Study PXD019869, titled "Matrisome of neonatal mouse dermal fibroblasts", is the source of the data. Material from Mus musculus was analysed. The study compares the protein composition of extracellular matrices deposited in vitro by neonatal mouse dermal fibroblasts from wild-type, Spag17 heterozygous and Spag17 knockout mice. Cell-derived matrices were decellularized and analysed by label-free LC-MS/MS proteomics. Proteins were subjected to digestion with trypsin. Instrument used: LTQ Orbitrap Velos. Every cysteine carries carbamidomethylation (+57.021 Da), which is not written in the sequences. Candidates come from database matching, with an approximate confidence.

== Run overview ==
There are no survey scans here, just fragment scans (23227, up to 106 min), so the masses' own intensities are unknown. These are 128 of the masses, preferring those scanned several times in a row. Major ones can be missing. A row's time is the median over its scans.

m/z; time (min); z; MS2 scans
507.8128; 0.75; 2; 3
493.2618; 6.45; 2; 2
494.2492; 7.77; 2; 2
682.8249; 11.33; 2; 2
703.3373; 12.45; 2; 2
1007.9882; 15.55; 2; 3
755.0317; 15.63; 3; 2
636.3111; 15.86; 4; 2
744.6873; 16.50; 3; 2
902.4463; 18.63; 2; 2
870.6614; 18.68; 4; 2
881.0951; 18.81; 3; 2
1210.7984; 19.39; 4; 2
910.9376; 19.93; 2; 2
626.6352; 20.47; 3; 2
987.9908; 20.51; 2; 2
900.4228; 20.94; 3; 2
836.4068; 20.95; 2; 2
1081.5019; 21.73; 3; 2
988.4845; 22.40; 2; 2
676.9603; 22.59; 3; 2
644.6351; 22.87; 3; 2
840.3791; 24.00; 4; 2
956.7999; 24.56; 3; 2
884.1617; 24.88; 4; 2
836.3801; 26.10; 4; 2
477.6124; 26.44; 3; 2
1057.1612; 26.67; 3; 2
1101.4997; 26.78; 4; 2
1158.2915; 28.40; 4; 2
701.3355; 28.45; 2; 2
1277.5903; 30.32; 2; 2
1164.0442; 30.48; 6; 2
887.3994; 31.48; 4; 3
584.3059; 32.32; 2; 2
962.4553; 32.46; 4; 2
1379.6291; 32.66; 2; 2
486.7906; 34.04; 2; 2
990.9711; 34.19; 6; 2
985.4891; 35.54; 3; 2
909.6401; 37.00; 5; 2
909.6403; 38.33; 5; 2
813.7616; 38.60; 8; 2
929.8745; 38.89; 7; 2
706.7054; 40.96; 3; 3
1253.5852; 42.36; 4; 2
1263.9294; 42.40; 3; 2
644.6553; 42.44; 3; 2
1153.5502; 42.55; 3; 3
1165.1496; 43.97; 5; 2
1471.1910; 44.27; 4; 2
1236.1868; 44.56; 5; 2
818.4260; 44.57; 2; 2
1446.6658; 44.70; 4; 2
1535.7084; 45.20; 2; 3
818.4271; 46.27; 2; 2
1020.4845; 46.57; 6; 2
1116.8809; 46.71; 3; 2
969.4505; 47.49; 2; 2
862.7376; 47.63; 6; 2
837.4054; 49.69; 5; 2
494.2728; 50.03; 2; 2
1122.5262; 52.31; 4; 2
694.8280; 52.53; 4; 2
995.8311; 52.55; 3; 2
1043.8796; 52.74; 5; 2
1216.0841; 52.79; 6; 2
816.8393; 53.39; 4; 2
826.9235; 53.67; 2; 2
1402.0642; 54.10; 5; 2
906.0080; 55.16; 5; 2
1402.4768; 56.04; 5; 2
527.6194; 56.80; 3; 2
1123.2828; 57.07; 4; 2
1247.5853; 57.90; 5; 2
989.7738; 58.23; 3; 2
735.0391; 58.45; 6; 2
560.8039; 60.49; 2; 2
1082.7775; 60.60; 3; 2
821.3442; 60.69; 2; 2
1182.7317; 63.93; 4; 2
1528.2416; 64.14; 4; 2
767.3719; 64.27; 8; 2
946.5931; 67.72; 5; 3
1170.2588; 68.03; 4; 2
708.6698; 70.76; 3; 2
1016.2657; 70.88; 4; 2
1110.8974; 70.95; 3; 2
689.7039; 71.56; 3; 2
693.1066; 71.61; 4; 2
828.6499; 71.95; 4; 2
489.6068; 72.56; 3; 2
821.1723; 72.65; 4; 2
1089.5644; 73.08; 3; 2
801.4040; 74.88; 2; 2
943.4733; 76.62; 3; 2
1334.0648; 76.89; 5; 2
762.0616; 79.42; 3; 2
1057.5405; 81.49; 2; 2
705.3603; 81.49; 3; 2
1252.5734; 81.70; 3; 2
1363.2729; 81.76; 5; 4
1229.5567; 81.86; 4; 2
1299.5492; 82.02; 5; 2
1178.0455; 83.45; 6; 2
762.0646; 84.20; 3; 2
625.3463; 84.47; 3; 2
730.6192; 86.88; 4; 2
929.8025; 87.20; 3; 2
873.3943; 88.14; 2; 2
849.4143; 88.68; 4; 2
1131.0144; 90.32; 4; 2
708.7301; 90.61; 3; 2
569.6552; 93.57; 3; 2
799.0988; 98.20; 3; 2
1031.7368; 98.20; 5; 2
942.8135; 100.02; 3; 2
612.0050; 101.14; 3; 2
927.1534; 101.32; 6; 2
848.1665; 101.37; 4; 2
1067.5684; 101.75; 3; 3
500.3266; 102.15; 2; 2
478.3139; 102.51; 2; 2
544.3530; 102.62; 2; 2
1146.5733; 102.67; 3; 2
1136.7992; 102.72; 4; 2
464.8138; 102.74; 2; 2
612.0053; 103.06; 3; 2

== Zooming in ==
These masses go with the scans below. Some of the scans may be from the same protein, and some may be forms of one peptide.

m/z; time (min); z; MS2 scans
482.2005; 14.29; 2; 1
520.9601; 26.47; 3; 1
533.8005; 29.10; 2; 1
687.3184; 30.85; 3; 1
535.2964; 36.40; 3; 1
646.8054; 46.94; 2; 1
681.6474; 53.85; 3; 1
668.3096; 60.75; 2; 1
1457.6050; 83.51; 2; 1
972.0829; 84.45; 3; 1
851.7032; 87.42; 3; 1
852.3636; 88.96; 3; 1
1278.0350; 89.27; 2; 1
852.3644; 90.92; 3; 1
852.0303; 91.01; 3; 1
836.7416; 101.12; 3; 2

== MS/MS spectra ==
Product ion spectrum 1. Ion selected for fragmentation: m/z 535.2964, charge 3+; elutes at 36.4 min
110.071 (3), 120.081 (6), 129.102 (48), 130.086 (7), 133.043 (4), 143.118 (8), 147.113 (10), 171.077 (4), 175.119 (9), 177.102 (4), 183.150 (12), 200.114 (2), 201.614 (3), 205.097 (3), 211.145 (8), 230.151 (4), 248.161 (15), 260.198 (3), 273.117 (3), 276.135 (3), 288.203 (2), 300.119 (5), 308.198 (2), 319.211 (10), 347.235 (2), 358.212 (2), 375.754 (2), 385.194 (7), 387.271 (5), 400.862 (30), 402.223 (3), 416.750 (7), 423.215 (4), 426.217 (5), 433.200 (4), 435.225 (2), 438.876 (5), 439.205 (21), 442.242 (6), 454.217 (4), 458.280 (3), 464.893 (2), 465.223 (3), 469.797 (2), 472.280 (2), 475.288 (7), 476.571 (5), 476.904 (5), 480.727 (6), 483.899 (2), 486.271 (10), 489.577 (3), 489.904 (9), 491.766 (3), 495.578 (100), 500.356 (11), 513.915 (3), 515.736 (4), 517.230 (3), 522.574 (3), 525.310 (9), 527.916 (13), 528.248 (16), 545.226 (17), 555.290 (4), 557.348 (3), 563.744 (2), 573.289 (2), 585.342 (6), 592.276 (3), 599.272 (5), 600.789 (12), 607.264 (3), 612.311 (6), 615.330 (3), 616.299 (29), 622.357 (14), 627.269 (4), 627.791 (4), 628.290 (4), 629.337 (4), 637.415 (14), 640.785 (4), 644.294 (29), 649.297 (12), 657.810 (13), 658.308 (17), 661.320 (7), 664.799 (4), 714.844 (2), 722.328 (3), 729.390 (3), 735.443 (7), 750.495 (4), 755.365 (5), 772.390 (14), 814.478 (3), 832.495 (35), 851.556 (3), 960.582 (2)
Peptide matches:
- (+43.01)-RGQCVKPLFGAVTK (prob. 85%)
- none of these (prob. 15%)
Peaks accounted for: 120.081: imm F | 129.102: y1-18 | 130.086: y1-17 | 133.043: imm C(cam) | 147.113: y1 | 200.114: b1 | 230.151: y2-18 | 248.161: y2 | 273.117: b4^2 | 276.135: internal FGA | 358.212: internal PLF | 385.194: b3 | 416.750: y8^2 | 426.217: b7-18^2 | 435.225: b7^2 | 472.280: y9-17^2 | 475.288: y5 | 486.271: internal PLFGA | 491.766: b8^2 | 517.230: a4 | 545.226: b4 | 585.342: internal PLFGAV | 616.299: a5 | 622.357: y6 | 627.269: b5-17 | 629.337: b11^2 | 644.294: b5 | 729.390: b13^2 | 735.443: y7 | 755.365: b6-17 | 772.390: b6 | 814.478: y8-18 | 832.495: y8 | 960.582: y9

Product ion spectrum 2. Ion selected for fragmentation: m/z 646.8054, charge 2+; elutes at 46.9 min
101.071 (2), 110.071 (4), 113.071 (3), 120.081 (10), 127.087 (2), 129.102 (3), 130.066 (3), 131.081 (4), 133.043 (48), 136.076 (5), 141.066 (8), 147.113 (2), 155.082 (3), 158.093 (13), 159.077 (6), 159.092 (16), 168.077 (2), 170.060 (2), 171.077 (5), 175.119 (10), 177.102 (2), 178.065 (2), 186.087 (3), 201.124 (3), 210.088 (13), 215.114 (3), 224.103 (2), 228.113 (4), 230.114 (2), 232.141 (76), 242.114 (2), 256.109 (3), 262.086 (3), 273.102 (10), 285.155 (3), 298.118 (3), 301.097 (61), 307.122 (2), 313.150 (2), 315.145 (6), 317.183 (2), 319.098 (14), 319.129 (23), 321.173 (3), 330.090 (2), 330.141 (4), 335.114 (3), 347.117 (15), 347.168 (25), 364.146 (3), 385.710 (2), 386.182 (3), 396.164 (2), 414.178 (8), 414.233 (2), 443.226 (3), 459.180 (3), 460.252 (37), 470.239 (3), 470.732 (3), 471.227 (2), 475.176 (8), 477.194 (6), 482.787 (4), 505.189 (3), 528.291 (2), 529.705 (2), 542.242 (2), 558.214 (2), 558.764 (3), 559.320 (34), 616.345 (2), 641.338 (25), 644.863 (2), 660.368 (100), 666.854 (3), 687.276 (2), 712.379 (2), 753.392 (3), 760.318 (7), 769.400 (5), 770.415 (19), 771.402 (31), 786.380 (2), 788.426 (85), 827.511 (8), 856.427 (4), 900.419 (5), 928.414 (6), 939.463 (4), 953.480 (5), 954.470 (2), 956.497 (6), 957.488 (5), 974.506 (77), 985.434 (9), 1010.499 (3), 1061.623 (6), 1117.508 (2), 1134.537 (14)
Peptide matches:
- GTCWQTVIDGR (prob. 99%)
Peaks accounted for: 101.071: imm Q | 131.081: a2 | 133.043: imm C(cam) | 141.066: b2-18 | 158.093: y1-17 | 159.077: b2 | 159.092: imm W | 175.119: y1 | 201.124: internal TV | 215.114: y2-17 | 230.114: internal QT | 232.141: y2 | 262.086: internal TC | 301.097: b3-18 | 315.145: internal WQ | 330.141: y3-17 | 347.117: internal CW | 347.168: y3 | 385.710: y7-18^2 | 443.226: y4-17 | 460.252: y4 | 475.176: internal CWQ | 477.194: a4 | 505.189: b4 | 558.764: y9-18^2 | 559.320: y5 | 660.368: y6 | 770.415: y7-18 | 771.402: y7-17 | 788.426: y7 | 956.497: y8-18 | 957.488: y8-17 | 974.506: y8 | 1117.508: y9-17 | 1134.537: y9

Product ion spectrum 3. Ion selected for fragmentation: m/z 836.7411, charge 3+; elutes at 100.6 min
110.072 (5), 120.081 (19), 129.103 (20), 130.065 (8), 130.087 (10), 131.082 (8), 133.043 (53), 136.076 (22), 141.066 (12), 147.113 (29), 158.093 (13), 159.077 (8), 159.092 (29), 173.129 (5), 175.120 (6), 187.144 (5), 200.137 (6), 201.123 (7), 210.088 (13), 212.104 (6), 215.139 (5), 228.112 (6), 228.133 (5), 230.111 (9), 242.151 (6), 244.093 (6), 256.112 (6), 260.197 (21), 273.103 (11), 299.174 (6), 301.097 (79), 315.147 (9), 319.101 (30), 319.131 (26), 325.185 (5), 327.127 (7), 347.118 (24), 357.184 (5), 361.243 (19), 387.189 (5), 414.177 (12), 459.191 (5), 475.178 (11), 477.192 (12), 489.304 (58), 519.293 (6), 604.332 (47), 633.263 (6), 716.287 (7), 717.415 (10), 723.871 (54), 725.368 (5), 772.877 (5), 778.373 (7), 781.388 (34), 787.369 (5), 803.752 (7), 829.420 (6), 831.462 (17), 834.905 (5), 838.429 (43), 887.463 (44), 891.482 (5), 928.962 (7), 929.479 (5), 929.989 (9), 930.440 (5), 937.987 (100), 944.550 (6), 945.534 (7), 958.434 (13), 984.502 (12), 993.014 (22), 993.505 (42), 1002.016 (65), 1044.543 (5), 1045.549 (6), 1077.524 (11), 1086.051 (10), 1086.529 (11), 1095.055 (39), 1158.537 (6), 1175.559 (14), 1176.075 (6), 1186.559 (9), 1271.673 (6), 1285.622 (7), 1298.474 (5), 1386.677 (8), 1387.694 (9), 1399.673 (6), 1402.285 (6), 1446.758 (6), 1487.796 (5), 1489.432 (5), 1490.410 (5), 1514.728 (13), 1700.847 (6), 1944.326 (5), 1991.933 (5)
Peptide matches:
- GTCWQTVIDGRCEININ(+0.98)GATLK at M+1 (prob. 90%)
Peaks accounted for: 129.103: y1-18 | 130.087: y1-17 | 131.082: a2 | 133.043: imm C(cam) | 141.066: b2-18 | 147.113: y1 | 159.077: b2 | 159.092: imm W | 173.129: internal TV-28 | 187.144: internal TL-28 | 201.123: internal TV | 215.139: internal TL | 228.133: internal IN | 244.093: internal N(+0.98)GA | 260.197: y2 | 301.097: b3-18 | 315.147: internal WQ | 347.118: internal CW | 361.243: y3 | 475.178: internal CWQ | 489.304: y5 | 604.332: y6 | 716.287: b6-18 | 717.415: y7 | 723.871: y13^2 | 772.877: y14-17^2 | 781.388: y14^2 | 829.420: y15-17^2 | 831.462: y8 | 887.463: y16^2 | 929.479: y17-17^2 | 929.989: y17-17^2 13C | 937.987: y17^2 | 944.550: y9 | 993.014: y18-18^2 | 993.505: y18-17^2 | 1002.016: y18^2 | 1086.051: y19-18^2 | 1095.055: y19^2

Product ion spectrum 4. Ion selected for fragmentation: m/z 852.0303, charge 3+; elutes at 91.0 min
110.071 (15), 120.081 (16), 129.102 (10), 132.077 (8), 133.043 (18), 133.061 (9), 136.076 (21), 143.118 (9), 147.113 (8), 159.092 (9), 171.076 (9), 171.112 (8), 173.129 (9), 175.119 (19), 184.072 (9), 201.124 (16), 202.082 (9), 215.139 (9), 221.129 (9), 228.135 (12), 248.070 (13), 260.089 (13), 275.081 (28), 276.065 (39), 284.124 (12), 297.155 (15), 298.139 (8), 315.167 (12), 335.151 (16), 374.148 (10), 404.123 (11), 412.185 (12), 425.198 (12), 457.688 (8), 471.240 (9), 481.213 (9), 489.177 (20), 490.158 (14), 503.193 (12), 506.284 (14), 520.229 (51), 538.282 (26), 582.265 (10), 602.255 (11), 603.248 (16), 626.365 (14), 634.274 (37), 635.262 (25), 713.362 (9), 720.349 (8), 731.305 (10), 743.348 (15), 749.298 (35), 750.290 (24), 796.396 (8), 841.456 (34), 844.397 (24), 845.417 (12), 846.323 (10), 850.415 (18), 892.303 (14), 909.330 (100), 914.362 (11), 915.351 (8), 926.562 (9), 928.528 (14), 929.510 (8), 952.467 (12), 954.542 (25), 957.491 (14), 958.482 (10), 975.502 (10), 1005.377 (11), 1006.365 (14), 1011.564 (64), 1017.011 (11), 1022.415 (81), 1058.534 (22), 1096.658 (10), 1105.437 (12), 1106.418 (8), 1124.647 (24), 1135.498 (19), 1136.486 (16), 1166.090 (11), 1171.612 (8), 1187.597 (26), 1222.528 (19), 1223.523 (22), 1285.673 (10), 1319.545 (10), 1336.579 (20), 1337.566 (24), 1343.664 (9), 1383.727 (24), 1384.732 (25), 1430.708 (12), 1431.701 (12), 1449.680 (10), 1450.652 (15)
Peptide matches:
- NCVDIN(+0.98)ECVLNSLLCDNGQCR (prob. 60%)
- N(+0.98)CVDINECVLNSLLCDNGQCR (prob. 30%)
- NCVDINECVLN(+0.98)SLLCDNGQCR (prob. 5%)
Positional isomers that this scan does not fully resolve.
Fragments explained for the first candidate: 133.043: imm C(cam) | 175.119: y1 | 275.081: b2 | 297.155: internal LNS-18 | 315.167: internal LNS | 335.151: y2 | 374.148: b3 | 489.177: b4 | 503.193: y8-17^2 | 520.229: y4 | 602.255: b5 | 603.248: y10-17^2 | 634.274: y5 | 749.298: y6 | 846.323: b7 | 892.303: y7-17 | 909.330: y7 | 1005.377: y8-17 | 1006.365: b8 | 1022.415: y8 | 1105.437: b9 | 1135.498: y9 | 1222.528: y10 | 1223.523: y10 13C | 1319.545: y11-17 | 1336.579: y11 | 1449.680: y12

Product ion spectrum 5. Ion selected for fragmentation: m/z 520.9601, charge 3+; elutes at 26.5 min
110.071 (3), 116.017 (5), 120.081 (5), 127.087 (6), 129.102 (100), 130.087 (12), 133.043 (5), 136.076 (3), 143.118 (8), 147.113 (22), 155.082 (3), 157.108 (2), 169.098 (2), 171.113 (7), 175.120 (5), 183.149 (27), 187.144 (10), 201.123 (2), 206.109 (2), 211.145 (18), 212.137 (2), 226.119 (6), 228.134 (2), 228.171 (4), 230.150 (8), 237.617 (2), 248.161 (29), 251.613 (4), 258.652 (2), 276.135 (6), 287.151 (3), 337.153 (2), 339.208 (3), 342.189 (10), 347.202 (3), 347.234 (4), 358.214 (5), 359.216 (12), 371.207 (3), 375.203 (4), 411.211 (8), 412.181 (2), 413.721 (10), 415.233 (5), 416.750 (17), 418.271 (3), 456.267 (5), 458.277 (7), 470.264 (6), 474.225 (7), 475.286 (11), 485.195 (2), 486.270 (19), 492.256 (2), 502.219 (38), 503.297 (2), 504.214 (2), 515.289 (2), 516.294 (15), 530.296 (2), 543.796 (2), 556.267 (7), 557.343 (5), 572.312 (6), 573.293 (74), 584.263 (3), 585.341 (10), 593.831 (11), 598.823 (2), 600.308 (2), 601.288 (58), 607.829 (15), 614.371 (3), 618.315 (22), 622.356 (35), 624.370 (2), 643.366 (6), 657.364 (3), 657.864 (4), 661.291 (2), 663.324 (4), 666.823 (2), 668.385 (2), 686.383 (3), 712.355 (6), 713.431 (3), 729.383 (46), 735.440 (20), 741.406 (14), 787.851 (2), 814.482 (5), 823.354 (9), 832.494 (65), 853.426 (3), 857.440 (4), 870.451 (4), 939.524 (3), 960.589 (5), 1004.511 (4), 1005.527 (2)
Relative to scan 1, this peptide measures about 43.01 Da lighter. The peaks in common include scan 1's y1, y2, y5, y6, y7, y8, y8^2 and y9. Moved by the same mass, divided by the ion's charge: scan 1's b3 to 342.189, b4 to 502.219, b4^2 to 251.613, b5 to 601.288, b6 to 729.383.
Peptide matches:
- RGQCVKPLFGAVTK (prob. 99%)
Peaks accounted for: 120.081: imm F | 129.102: y1-18 | 130.087: y1-17 | 133.043: imm C(cam) | 143.118: internal AV-28 | 147.113: y1 | 171.113: internal AV | 183.149: internal PL-28 | 201.123: y4-17^2 | 211.145: internal PL | 228.134: internal GAV | 228.171: internal VK | 230.150: y2-18 | 248.161: y2 | 251.613: b4^2 | 276.135: internal FGA | 342.189: b3 | 358.214: internal PLF | 359.216: y7-18^2 | 375.203: internal FGAV | 413.721: b7^2 | 415.233: internal PLFG | 416.750: y8^2 | 418.271: y4 | 470.264: b8^2 | 474.225: a4 | 475.286: y5 | 485.195: b4-17 | 486.270: internal PLFGA | 502.219: b4 | 515.289: prec-17^3 | 543.796: b9^2 | 572.312: b10^2 | 573.293: a5 | 584.263: b5-17 | 585.341: internal PLFGAV | 598.823: b11-18^2 | 601.288: b5 | 607.829: b11^2 | 622.356: y6 | 657.364: b12^2 | 657.864: b12^2 13C | 712.355: b6-17 | 729.383: b6 | 735.440: y7 | 814.482: y8-18 | 832.494: y8 | 939.524: b8 | 960.589: y9

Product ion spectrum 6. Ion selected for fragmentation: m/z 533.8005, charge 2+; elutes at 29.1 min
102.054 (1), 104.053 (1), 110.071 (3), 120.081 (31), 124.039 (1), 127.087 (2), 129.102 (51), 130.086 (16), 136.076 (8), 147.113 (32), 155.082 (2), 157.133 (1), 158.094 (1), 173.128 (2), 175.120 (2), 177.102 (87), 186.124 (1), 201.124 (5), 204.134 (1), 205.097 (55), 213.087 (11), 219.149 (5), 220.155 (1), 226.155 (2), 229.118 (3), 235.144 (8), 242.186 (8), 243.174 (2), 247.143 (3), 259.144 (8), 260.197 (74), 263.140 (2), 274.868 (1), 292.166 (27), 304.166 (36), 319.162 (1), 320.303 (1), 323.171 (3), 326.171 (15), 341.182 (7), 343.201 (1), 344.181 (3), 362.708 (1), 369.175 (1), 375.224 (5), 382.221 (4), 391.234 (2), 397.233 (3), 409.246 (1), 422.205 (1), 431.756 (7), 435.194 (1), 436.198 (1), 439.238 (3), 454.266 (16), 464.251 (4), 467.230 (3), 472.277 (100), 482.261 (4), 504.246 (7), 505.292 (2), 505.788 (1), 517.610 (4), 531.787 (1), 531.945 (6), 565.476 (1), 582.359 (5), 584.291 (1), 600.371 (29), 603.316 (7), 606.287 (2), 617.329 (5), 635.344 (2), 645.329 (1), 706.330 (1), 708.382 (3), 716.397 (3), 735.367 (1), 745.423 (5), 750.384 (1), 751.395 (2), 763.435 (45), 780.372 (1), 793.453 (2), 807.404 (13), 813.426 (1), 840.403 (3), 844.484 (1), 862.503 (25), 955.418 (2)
Peptide matches:
- GFVYKPDLK (prob. 99%)
Peaks accounted for: 120.081: imm F | 129.102: y1-18 | 130.086: y1-17 | 136.076: imm Y | 147.113: y1 | 177.102: a2 | 201.124: internal DL-28 | 205.097: b2 | 213.087: internal PD | 219.149: internal FV-28 | 220.155: internal FV-28 13C | 226.155: internal KP | 229.118: internal DL | 235.144: internal VY-28 | 242.186: y2-18 | 243.174: y2-17 | 247.143: internal FV | 260.197: y2 | 263.140: internal VY | 292.166: internal YK | 304.166: b3 | 326.171: internal PDL | 341.182: internal KPD | 375.224: y3 | 382.221: y6^2 | 391.234: internal VYK | 431.756: y7^2 | 454.266: y4-18 | 467.230: b4 | 472.277: y4 | 504.246: internal YKPD | 505.292: y8^2 | 582.359: y5-18 | 600.371: y5 | 745.423: y6-18 | 763.435: y6 | 807.404: b7 | 862.503: y7

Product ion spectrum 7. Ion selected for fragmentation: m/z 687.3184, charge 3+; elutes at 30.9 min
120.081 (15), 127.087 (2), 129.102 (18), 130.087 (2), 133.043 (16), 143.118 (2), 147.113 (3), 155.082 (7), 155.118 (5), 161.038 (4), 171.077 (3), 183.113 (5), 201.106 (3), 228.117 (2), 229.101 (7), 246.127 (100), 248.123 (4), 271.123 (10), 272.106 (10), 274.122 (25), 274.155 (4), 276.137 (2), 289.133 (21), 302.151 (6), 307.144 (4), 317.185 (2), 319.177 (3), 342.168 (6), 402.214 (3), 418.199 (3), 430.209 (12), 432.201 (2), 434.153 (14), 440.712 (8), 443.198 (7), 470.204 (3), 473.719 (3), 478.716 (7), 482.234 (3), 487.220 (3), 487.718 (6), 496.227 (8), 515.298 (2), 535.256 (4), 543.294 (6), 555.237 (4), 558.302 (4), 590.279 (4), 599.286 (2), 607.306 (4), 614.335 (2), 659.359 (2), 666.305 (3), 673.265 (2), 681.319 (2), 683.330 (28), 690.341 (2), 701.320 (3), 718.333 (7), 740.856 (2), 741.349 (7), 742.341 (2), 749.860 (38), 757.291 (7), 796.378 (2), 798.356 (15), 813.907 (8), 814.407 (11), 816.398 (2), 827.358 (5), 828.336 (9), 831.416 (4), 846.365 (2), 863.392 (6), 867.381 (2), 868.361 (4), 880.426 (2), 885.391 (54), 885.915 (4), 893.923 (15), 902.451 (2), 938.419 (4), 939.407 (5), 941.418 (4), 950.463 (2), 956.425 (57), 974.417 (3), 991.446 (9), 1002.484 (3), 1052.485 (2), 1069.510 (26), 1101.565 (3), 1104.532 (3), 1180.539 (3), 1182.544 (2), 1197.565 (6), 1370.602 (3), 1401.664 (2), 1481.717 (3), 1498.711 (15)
Peptide matches:
- CICKPGFQLASDGRYCK (prob. 99%)
Peaks accounted for: 120.081: imm F | 127.087: internal PG-28 | 129.102: y1-18 | 130.087: y1-17 | 133.043: a1 | 147.113: y1 | 155.082: internal PG | 246.127: a2 | 274.122: b2 | 276.137: internal FQ | 289.133: y2-18 | 302.151: internal PGF | 307.144: y2 | 342.168: y5^2 | 402.214: internal ICK | 430.209: internal PGFQ | 432.201: b7^2 | 434.153: b3 | 443.198: y7^2 | 470.204: y3 | 478.716: y8^2 | 487.220: b8-18^2 | 487.718: b8-17^2 | 496.227: b8^2 | 535.256: y9^2 | 543.294: internal PGFQL | 590.279: y10-18^2 | 599.286: y10^2 | 666.305: y5-17 | 681.319: prec-18^3 | 683.330: y5 | 740.856: y13-18^2 | 741.349: y13-17^2 | 749.860: y13^2 | 798.356: y6 | 813.907: y14^2 | 814.407: y14^2 13C | 846.365: b7-17 | 863.392: b7 | 867.381: y7-18 | 868.361: y7-17 | 885.391: y7 | 893.923: y15^2 | 938.419: y8-18 | 939.407: y8-17 | 950.463: y16^2 | 956.425: y8 | 974.417: b8-17 | 991.446: b8 | 1052.485: y9-17 | 1069.510: y9 | 1104.532: b9 | 1180.539: y10-17 | 1197.565: y10 | 1401.664: y12 | 1498.711: y13

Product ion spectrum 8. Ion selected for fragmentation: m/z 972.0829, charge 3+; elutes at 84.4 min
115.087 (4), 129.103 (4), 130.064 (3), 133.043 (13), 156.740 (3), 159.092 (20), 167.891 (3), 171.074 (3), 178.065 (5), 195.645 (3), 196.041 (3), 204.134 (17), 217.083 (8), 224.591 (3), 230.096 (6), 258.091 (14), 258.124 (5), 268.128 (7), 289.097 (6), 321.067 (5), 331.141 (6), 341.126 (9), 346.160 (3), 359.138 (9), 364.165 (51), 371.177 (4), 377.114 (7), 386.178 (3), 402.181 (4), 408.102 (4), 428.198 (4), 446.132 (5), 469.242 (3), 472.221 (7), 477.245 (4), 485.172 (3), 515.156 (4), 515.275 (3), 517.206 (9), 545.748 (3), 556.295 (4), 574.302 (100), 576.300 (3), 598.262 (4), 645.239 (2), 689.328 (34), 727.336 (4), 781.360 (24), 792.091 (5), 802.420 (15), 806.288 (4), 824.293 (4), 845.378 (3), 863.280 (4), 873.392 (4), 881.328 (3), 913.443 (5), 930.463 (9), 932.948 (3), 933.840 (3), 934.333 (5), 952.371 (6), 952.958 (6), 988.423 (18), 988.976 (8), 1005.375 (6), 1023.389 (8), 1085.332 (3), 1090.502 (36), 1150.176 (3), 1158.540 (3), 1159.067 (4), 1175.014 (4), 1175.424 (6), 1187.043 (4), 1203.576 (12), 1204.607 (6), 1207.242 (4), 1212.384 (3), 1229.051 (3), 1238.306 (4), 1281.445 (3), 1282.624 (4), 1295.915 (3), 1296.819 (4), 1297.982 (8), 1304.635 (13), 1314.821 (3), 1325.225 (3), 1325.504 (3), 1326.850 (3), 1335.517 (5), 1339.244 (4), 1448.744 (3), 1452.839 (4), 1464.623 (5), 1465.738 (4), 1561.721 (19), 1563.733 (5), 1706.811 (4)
Peptide matches:
- SECCSSLGAAWGSPCTICQLDPICGK (prob. 99%)
Peaks accounted for: 129.103: y1-18 | 133.043: imm C(cam) | 159.092: imm W | 204.134: y2 | 217.083: b2 | 230.096: internal PC-28 | 258.091: internal PC | 258.124: internal AW | 289.097: internal CQ | 321.067: internal CC | 331.141: internal WGS | 341.126: internal PCT-18 | 359.138: internal PCT | 364.165: y3 | 371.177: internal PIC | 377.114: b3 | 402.181: internal ICQ | 408.102: internal CCS | 428.198: internal PICG | 472.221: internal PCTI | 477.245: y4 | 517.206: internal CQLD | 545.748: y9^2 | 574.302: y5 | 689.328: y6 | 781.360: y13^2 | 802.420: y7 | 806.288: b7-18 | 824.293: b7 | 913.443: y8-17 | 930.463: y8 | 934.333: b9-18 | 1005.375: b10-18 | 1023.389: b10 | 1090.502: y9 | 1203.576: y10 | 1304.635: y11 | 1335.517: b13-18 | 1561.721: y13

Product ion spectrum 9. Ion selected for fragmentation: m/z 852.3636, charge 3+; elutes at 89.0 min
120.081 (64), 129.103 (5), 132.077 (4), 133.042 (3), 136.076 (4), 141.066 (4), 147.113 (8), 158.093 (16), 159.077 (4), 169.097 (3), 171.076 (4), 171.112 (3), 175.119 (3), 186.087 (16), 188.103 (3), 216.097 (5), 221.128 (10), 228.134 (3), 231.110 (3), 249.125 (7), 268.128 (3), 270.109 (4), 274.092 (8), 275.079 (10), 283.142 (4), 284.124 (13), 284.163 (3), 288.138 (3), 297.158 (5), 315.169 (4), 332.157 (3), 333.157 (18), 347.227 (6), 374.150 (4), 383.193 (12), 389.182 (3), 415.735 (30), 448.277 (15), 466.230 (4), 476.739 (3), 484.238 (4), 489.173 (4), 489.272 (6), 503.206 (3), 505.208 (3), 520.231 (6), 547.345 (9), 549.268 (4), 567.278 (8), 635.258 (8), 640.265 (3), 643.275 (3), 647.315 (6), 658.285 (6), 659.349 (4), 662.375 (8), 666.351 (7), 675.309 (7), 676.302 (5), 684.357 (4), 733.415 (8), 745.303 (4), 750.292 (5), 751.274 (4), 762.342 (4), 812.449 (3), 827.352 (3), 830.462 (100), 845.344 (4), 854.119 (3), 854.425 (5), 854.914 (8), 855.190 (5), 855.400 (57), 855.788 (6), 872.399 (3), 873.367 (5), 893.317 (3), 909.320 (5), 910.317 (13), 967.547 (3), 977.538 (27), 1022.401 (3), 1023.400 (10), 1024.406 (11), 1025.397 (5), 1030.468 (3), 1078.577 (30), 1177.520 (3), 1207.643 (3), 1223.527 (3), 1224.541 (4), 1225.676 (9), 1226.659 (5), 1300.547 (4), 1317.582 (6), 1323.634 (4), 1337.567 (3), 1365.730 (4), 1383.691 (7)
Peptide matches:
- NCVDINECVLNSLLCDN(+0.98)GQCR at M+1 (prob. 80%)
- none of these (prob. 20%)
Peaks accounted for: 133.042: imm C(cam) | 158.093: y1-17 | 175.119: y1 | 275.079: b2 | 374.150: b3 | 489.173: b4 | 503.206: y4-17 | 520.231: y4 | 635.258: y5 | 750.292: y6 | 845.344: b7 | 910.317: y7 | 1023.400: y8 | 1024.406: y8 13C | 1223.527: y10 | 1337.567: y11

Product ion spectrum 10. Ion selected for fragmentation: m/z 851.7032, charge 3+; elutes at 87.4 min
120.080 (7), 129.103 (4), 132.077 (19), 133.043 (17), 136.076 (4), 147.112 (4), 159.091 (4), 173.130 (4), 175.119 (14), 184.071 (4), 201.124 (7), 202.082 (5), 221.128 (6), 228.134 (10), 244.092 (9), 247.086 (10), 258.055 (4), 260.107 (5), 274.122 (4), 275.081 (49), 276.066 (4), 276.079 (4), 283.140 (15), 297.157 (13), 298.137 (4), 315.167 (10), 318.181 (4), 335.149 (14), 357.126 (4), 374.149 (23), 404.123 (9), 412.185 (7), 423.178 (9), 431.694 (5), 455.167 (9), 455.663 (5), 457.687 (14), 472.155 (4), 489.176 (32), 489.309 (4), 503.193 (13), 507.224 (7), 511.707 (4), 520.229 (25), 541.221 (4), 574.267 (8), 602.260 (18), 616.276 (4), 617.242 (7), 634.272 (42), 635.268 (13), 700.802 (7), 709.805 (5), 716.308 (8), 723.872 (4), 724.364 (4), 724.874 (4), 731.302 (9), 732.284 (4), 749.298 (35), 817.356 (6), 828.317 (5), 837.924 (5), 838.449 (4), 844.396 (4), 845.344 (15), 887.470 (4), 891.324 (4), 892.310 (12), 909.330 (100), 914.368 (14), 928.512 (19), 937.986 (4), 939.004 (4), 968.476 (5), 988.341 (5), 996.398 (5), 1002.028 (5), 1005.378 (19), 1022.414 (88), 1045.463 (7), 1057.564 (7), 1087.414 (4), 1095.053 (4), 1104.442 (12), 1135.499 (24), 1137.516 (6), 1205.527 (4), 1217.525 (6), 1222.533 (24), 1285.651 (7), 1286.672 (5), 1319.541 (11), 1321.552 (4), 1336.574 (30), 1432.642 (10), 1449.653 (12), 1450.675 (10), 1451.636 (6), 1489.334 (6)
Peptide matches:
- NCVDINECVLNSLLCDNGQCR (prob. 99%)
Peaks accounted for: 133.043: imm C(cam) | 173.130: internal SL-28 | 175.119: y1 | 184.071: internal NS-18 | 201.124: internal SL | 202.082: internal NS | 228.134: internal IN | 244.092: internal NE | 247.086: a2 | 258.055: b2-17 | 260.107: internal CV | 274.122: internal LC | 275.081: b2 | 276.066: internal CD | 297.157: internal LNS-18 | 315.167: internal LNS | 335.149: y2 | 357.126: b3-17 | 374.149: b3 | 404.123: internal NEC | 455.167: y7^2 | 489.176: b4 | 503.193: y8-17^2 | 511.707: y8^2 | 520.229: y4 | 574.267: a5 | 602.260: b5 | 617.242: y5-17 | 634.272: y5 | 716.308: b6 | 749.298: y6 | 817.356: a7 | 828.317: b7-17 | 845.344: b7 | 891.324: y7-18 | 892.310: y7-17 | 909.330: y7 | 988.341: b8-17 | 1005.378: b8 | 1022.414: y8 | 1087.414: b9-17 | 1104.442: b9 | 1135.499: y9 | 1217.525: b10 | 1222.533: y10 | 1319.541: y11-17 | 1336.574: y11 | 1432.642: y12-17 | 1449.653: y12

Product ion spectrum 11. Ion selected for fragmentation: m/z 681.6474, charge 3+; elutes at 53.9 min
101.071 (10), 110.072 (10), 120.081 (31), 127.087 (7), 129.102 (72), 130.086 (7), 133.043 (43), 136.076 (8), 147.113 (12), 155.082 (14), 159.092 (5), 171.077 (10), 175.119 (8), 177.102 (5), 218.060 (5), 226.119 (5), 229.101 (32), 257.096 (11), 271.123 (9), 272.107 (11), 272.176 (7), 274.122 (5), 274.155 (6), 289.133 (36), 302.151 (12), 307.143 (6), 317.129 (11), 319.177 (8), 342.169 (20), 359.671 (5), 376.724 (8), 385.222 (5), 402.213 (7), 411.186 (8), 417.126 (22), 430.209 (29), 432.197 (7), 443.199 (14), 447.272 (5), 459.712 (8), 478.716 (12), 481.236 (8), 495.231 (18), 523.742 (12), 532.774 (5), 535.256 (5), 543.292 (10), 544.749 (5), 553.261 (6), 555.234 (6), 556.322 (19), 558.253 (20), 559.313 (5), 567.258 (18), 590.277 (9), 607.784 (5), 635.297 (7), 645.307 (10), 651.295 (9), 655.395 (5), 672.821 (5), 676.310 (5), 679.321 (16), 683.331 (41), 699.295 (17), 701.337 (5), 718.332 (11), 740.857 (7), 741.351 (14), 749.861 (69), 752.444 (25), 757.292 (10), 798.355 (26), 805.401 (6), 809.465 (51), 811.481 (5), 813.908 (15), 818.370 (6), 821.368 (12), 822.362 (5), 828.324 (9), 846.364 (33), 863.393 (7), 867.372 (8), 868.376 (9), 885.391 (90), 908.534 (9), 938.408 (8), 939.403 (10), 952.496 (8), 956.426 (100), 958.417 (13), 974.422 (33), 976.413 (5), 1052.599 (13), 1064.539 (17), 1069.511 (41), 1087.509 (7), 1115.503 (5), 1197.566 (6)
Peptide matches: no peptide assigned

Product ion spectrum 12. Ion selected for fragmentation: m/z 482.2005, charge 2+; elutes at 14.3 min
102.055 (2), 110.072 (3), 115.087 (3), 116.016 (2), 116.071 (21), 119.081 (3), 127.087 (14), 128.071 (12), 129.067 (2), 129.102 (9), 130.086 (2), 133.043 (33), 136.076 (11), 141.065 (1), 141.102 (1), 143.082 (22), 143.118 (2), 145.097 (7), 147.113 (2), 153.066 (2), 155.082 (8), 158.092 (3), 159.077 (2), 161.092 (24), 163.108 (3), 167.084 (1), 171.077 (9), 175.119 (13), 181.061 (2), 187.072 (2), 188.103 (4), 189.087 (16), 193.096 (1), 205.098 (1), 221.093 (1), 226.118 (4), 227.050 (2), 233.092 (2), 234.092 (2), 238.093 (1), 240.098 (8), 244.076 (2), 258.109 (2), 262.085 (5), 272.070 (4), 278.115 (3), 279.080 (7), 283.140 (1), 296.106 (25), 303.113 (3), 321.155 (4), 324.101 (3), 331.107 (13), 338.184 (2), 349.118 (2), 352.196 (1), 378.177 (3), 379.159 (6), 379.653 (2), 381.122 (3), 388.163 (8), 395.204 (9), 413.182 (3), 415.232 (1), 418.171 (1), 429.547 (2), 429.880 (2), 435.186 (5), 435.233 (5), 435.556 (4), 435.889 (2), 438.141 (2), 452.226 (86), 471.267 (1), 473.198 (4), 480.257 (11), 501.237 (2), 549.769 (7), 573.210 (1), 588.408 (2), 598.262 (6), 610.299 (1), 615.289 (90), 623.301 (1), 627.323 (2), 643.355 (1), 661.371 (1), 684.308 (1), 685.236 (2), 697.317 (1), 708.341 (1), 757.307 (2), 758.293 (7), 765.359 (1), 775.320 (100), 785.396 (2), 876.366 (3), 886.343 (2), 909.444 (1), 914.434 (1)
Peptide matches:
- STCYGGYR (prob. 99%)
Peaks accounted for: 133.043: imm C(cam) | 136.076: imm Y | 158.092: y1-17 | 161.092: a2 | 171.077: b2-18 | 175.119: y1 | 189.087: b2 | 193.096: internal YG-28 | 221.093: internal YG | 234.092: internal TC-28 | 244.076: internal TC-18 | 262.085: internal TC | 278.115: internal YGG | 296.106: internal CY-28 | 321.155: y2-17 | 324.101: internal CY | 331.107: b3-18 | 338.184: y2 | 349.118: b3 | 378.177: y3-17 | 379.653: y6-17^2 | 381.122: internal CYG | 388.163: y6^2 | 395.204: y3 | 438.141: internal CYGG | 452.226: y4 | 473.198: prec-18^2 | 598.262: y5-17 | 615.289: y5 | 758.293: y6-17 | 775.320: y6 | 876.366: y7

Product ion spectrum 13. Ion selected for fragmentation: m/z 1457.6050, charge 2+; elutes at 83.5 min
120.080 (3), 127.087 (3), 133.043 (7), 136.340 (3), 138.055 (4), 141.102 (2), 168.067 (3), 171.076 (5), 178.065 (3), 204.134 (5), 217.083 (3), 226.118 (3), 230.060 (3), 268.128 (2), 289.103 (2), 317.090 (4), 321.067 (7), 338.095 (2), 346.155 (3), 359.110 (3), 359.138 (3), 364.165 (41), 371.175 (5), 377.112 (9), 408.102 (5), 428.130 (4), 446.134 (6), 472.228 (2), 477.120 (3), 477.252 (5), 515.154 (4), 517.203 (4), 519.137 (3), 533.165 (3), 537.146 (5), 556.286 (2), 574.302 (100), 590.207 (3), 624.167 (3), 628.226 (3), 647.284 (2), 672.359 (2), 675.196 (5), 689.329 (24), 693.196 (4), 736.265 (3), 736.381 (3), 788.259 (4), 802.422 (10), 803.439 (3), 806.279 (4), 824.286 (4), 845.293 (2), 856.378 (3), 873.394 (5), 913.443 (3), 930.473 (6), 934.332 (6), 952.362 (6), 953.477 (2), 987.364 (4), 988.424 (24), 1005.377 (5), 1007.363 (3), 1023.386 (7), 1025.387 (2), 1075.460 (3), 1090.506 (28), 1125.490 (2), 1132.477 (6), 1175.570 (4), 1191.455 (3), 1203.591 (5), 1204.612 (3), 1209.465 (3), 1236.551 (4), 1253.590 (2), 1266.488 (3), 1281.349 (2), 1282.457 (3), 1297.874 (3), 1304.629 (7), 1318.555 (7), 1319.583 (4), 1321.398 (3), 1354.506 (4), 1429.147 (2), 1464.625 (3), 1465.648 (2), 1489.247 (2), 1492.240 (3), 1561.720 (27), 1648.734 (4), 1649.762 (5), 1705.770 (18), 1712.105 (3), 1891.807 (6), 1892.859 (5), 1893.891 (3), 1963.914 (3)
The same neutral mass as scan 8, at another charge. The peaks in common include that scan's y5, y6, y7, y8, y9, y10, y11 and y13.
Peptide matches:
- SECCSSLGAAWGSPCTICQLDPICGK (prob. 90%)
Peaks accounted for: 133.043: imm C(cam) | 204.134: y2 | 217.083: b2 | 321.067: internal CC | 346.155: y3-18 | 359.138: internal PCT | 364.165: y3 | 371.175: internal PIC | 377.112: b3 | 408.102: internal CCS | 477.252: y4 | 519.137: b4-18 | 537.146: b4 | 574.302: y5 | 624.167: b5 | 689.329: y6 | 693.196: b6-18 | 802.422: y7 | 806.279: b7-18 | 824.286: b7 | 913.443: y8-17 | 930.473: y8 | 934.332: b9-18 | 952.362: b9 | 1005.377: b10-18 | 1023.386: b10 | 1090.506: y9 | 1191.455: b11-18 | 1203.591: y10 | 1209.465: b11 | 1266.488: b12 | 1304.629: y11 | 1561.720: y13 | 1648.734: y14 | 1705.770: y15

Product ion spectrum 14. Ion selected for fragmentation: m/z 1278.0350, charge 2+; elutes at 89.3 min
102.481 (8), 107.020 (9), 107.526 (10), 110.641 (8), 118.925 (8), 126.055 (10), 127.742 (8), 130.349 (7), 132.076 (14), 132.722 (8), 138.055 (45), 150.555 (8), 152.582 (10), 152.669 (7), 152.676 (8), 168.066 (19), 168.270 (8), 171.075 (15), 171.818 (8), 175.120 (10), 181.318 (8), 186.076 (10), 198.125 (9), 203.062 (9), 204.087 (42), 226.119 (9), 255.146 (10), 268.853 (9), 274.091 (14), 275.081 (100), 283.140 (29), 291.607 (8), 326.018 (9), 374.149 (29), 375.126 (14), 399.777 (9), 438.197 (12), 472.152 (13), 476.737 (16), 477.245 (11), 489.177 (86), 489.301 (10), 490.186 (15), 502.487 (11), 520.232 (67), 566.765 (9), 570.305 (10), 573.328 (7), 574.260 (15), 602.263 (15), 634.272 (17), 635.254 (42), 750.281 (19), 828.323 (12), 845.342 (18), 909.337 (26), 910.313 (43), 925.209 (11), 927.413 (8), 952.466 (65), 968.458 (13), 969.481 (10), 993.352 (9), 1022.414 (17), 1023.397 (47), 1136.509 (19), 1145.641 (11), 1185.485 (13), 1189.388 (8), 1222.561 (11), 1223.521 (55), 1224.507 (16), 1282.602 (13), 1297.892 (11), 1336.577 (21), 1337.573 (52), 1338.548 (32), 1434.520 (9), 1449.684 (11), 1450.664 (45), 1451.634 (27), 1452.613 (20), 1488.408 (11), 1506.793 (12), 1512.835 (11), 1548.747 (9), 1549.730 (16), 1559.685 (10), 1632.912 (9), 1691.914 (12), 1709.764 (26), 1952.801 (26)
Peptide matches:
- NCVDINECVLNSLLCDN(+0.98)GQCR at M+1 (prob. 60%)
- NCVDIN(+0.98)ECVLNSLLCDN(+0.98)GQCR (prob. 25%)
- none of these (prob. 15%)
The 1 Da shift has two readings: isotope or deamidation.
Fragments explained for the first candidate: 175.120: y1 | 275.081: b2 | 374.149: b3 | 472.152: b4-17 | 489.177: b4 | 520.232: y4 | 602.263: b5 | 635.254: y5 | 750.281: y6 | 828.323: b7-17 | 845.342: b7 | 910.313: y7 | 1023.397: y8 | 1223.521: y10 | 1337.573: y11 | 1450.664: y12 | 1549.730: y13 | 1709.764: y14 | 1952.801: y16

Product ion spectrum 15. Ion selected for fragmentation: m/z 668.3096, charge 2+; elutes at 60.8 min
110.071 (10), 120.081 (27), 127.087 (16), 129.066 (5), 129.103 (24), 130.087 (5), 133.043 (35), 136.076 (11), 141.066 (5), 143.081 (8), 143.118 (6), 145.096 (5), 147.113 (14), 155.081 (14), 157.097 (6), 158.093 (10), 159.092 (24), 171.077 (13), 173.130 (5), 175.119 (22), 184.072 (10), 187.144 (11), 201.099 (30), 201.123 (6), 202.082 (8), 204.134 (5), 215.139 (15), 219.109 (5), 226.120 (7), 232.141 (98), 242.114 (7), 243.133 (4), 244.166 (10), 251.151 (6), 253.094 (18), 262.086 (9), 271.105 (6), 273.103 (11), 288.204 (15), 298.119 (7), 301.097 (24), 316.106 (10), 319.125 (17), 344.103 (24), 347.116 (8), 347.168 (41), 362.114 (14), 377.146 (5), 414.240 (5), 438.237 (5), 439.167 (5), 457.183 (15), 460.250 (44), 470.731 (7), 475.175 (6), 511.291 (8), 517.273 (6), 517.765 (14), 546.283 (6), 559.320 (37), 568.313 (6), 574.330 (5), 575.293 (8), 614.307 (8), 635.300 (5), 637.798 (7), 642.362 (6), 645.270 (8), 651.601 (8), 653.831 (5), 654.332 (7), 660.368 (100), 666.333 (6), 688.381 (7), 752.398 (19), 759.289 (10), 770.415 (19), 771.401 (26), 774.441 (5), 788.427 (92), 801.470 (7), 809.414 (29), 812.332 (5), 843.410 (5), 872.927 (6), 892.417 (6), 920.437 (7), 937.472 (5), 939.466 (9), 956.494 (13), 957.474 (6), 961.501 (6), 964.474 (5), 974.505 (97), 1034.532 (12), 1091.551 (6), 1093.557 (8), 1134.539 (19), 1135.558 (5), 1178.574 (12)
Relative to scan 2, the neutral mass is about 43.01 Da heavier. The peaks in common include scan 2's y2, y3, y4, y5, y6, y7, y8 and y9. Moved by the same mass: scan 2's b2 to 202.082.
Peptide matches:
- (+43.01)-GTCWQTVIDGR (prob. 90%)
Peaks accounted for: 133.043: imm C(cam) | 158.093: y1-17 | 159.092: imm W | 173.130: internal TV-28 | 175.119: y1 | 184.072: b2-18 | 201.123: internal TV | 202.082: b2 | 232.141: y2 | 262.086: internal TC | 319.125: internal CW-28 | 344.103: b3-18 | 347.116: internal CW | 347.168: y3 | 362.114: b3 | 460.250: y4 | 475.175: internal CWQ | 559.320: y5 | 642.362: y6-18 | 660.368: y6 | 759.289: b6-18 | 770.415: y7-18 | 771.401: y7-17 | 788.427: y7 | 956.494: y8-18 | 957.474: y8-17 | 974.505: y8 | 1134.539: y9

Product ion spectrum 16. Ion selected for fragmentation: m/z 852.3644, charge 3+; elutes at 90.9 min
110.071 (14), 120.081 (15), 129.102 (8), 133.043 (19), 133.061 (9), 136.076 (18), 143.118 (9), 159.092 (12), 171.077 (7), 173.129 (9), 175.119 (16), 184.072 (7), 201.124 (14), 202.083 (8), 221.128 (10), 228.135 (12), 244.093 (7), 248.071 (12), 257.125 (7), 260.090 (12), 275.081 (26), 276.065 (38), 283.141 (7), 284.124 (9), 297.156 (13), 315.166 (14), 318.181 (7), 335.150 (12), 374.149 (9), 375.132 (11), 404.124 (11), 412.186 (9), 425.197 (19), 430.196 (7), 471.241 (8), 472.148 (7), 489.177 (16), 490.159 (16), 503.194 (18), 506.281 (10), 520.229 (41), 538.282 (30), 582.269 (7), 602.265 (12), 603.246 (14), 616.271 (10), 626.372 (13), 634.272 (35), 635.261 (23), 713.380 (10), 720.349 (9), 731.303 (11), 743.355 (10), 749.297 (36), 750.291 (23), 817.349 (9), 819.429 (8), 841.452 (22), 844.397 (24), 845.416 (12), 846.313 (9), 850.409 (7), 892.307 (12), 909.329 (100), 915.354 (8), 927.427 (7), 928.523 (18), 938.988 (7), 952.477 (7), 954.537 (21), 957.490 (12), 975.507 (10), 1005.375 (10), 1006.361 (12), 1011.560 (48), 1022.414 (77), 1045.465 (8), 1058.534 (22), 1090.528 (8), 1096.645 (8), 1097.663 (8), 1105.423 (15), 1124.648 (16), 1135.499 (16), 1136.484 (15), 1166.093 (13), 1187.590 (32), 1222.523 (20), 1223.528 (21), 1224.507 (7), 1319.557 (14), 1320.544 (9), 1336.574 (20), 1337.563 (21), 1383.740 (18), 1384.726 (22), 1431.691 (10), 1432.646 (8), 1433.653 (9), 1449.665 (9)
Peptide matches:
- N(+0.98)CVDINECVLNSLLCDNGQCR at M+1 (prob. 90%)
Peaks accounted for: 133.043: imm C(cam) | 175.119: y1 | 248.071: a2 | 276.065: b2 | 297.156: internal LNS-18 | 315.166: internal LNS | 335.150: y2 | 375.132: b3 | 404.124: internal NEC | 472.148: b4-18 | 490.159: b4 | 503.194: internal NECV | 520.229: y4 | 603.246: b5 | 634.272: y5 | 749.297: y6 | 892.307: y7-17 | 909.329: y7 | 1006.361: b8 | 1022.414: y8 | 1105.423: b9 | 1135.499: y9 | 1222.523: y10 | 1223.528: y10 13C | 1319.557: y11-17 | 1336.574: y11 | 1449.665: y12

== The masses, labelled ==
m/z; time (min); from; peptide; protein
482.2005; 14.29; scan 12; STCYGGYR; Fbn1
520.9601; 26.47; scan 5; RGQCVKPLFGAVTK; Fbn1
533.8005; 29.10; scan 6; GFVYKPDLK; Fbn1
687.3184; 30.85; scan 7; CICKPGFQLASDGRYCK; Fbn1
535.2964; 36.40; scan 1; (+43.01)-RGQCVKPLFGAVTK; Fbn1
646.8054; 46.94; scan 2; GTCWQTVIDGR; Fbn1
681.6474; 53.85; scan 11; unassigned; -
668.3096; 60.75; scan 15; (+43.01)-GTCWQTVIDGR; Fbn1
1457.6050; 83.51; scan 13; SECCSSLGAAWGSPCTICQLDPICGK; Fbn1
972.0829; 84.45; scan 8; SECCSSLGAAWGSPCTICQLDPICGK; Fbn1
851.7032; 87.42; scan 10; NCVDINECVLNSLLCDNGQCR; Fbn1
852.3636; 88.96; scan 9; NCVDINECVLNSLLCDN(+0.98)GQCR at M+1 (uncertain); Fbn1, if the peptide is right
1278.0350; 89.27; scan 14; NCVDINECVLNSLLCDN(+0.98)GQCR at M+1 (uncertain); Fbn1
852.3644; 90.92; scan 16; N(+0.98)CVDINECVLNSLLCDNGQCR at M+1; Fbn1
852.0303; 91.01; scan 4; NCVDIN(+0.98)ECVLNSLLCDNGQCR (site uncertain); Fbn1
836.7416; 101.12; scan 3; GTCWQTVIDGRCEININ(+0.98)GATLK at M+1; Fbn1

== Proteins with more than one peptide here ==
- Scans 1, 2, 3, 4, 5, 6, 7, 8, 10, 12, 13, 14, 15 and 16: 8 peptides of Fibrillin-1 (Fbn1, Q61554). These scans cover residues 598-614, 661-682, 764-784, 797-805 and 853-900 of its 2873 residues. Scan 9 may belong here too.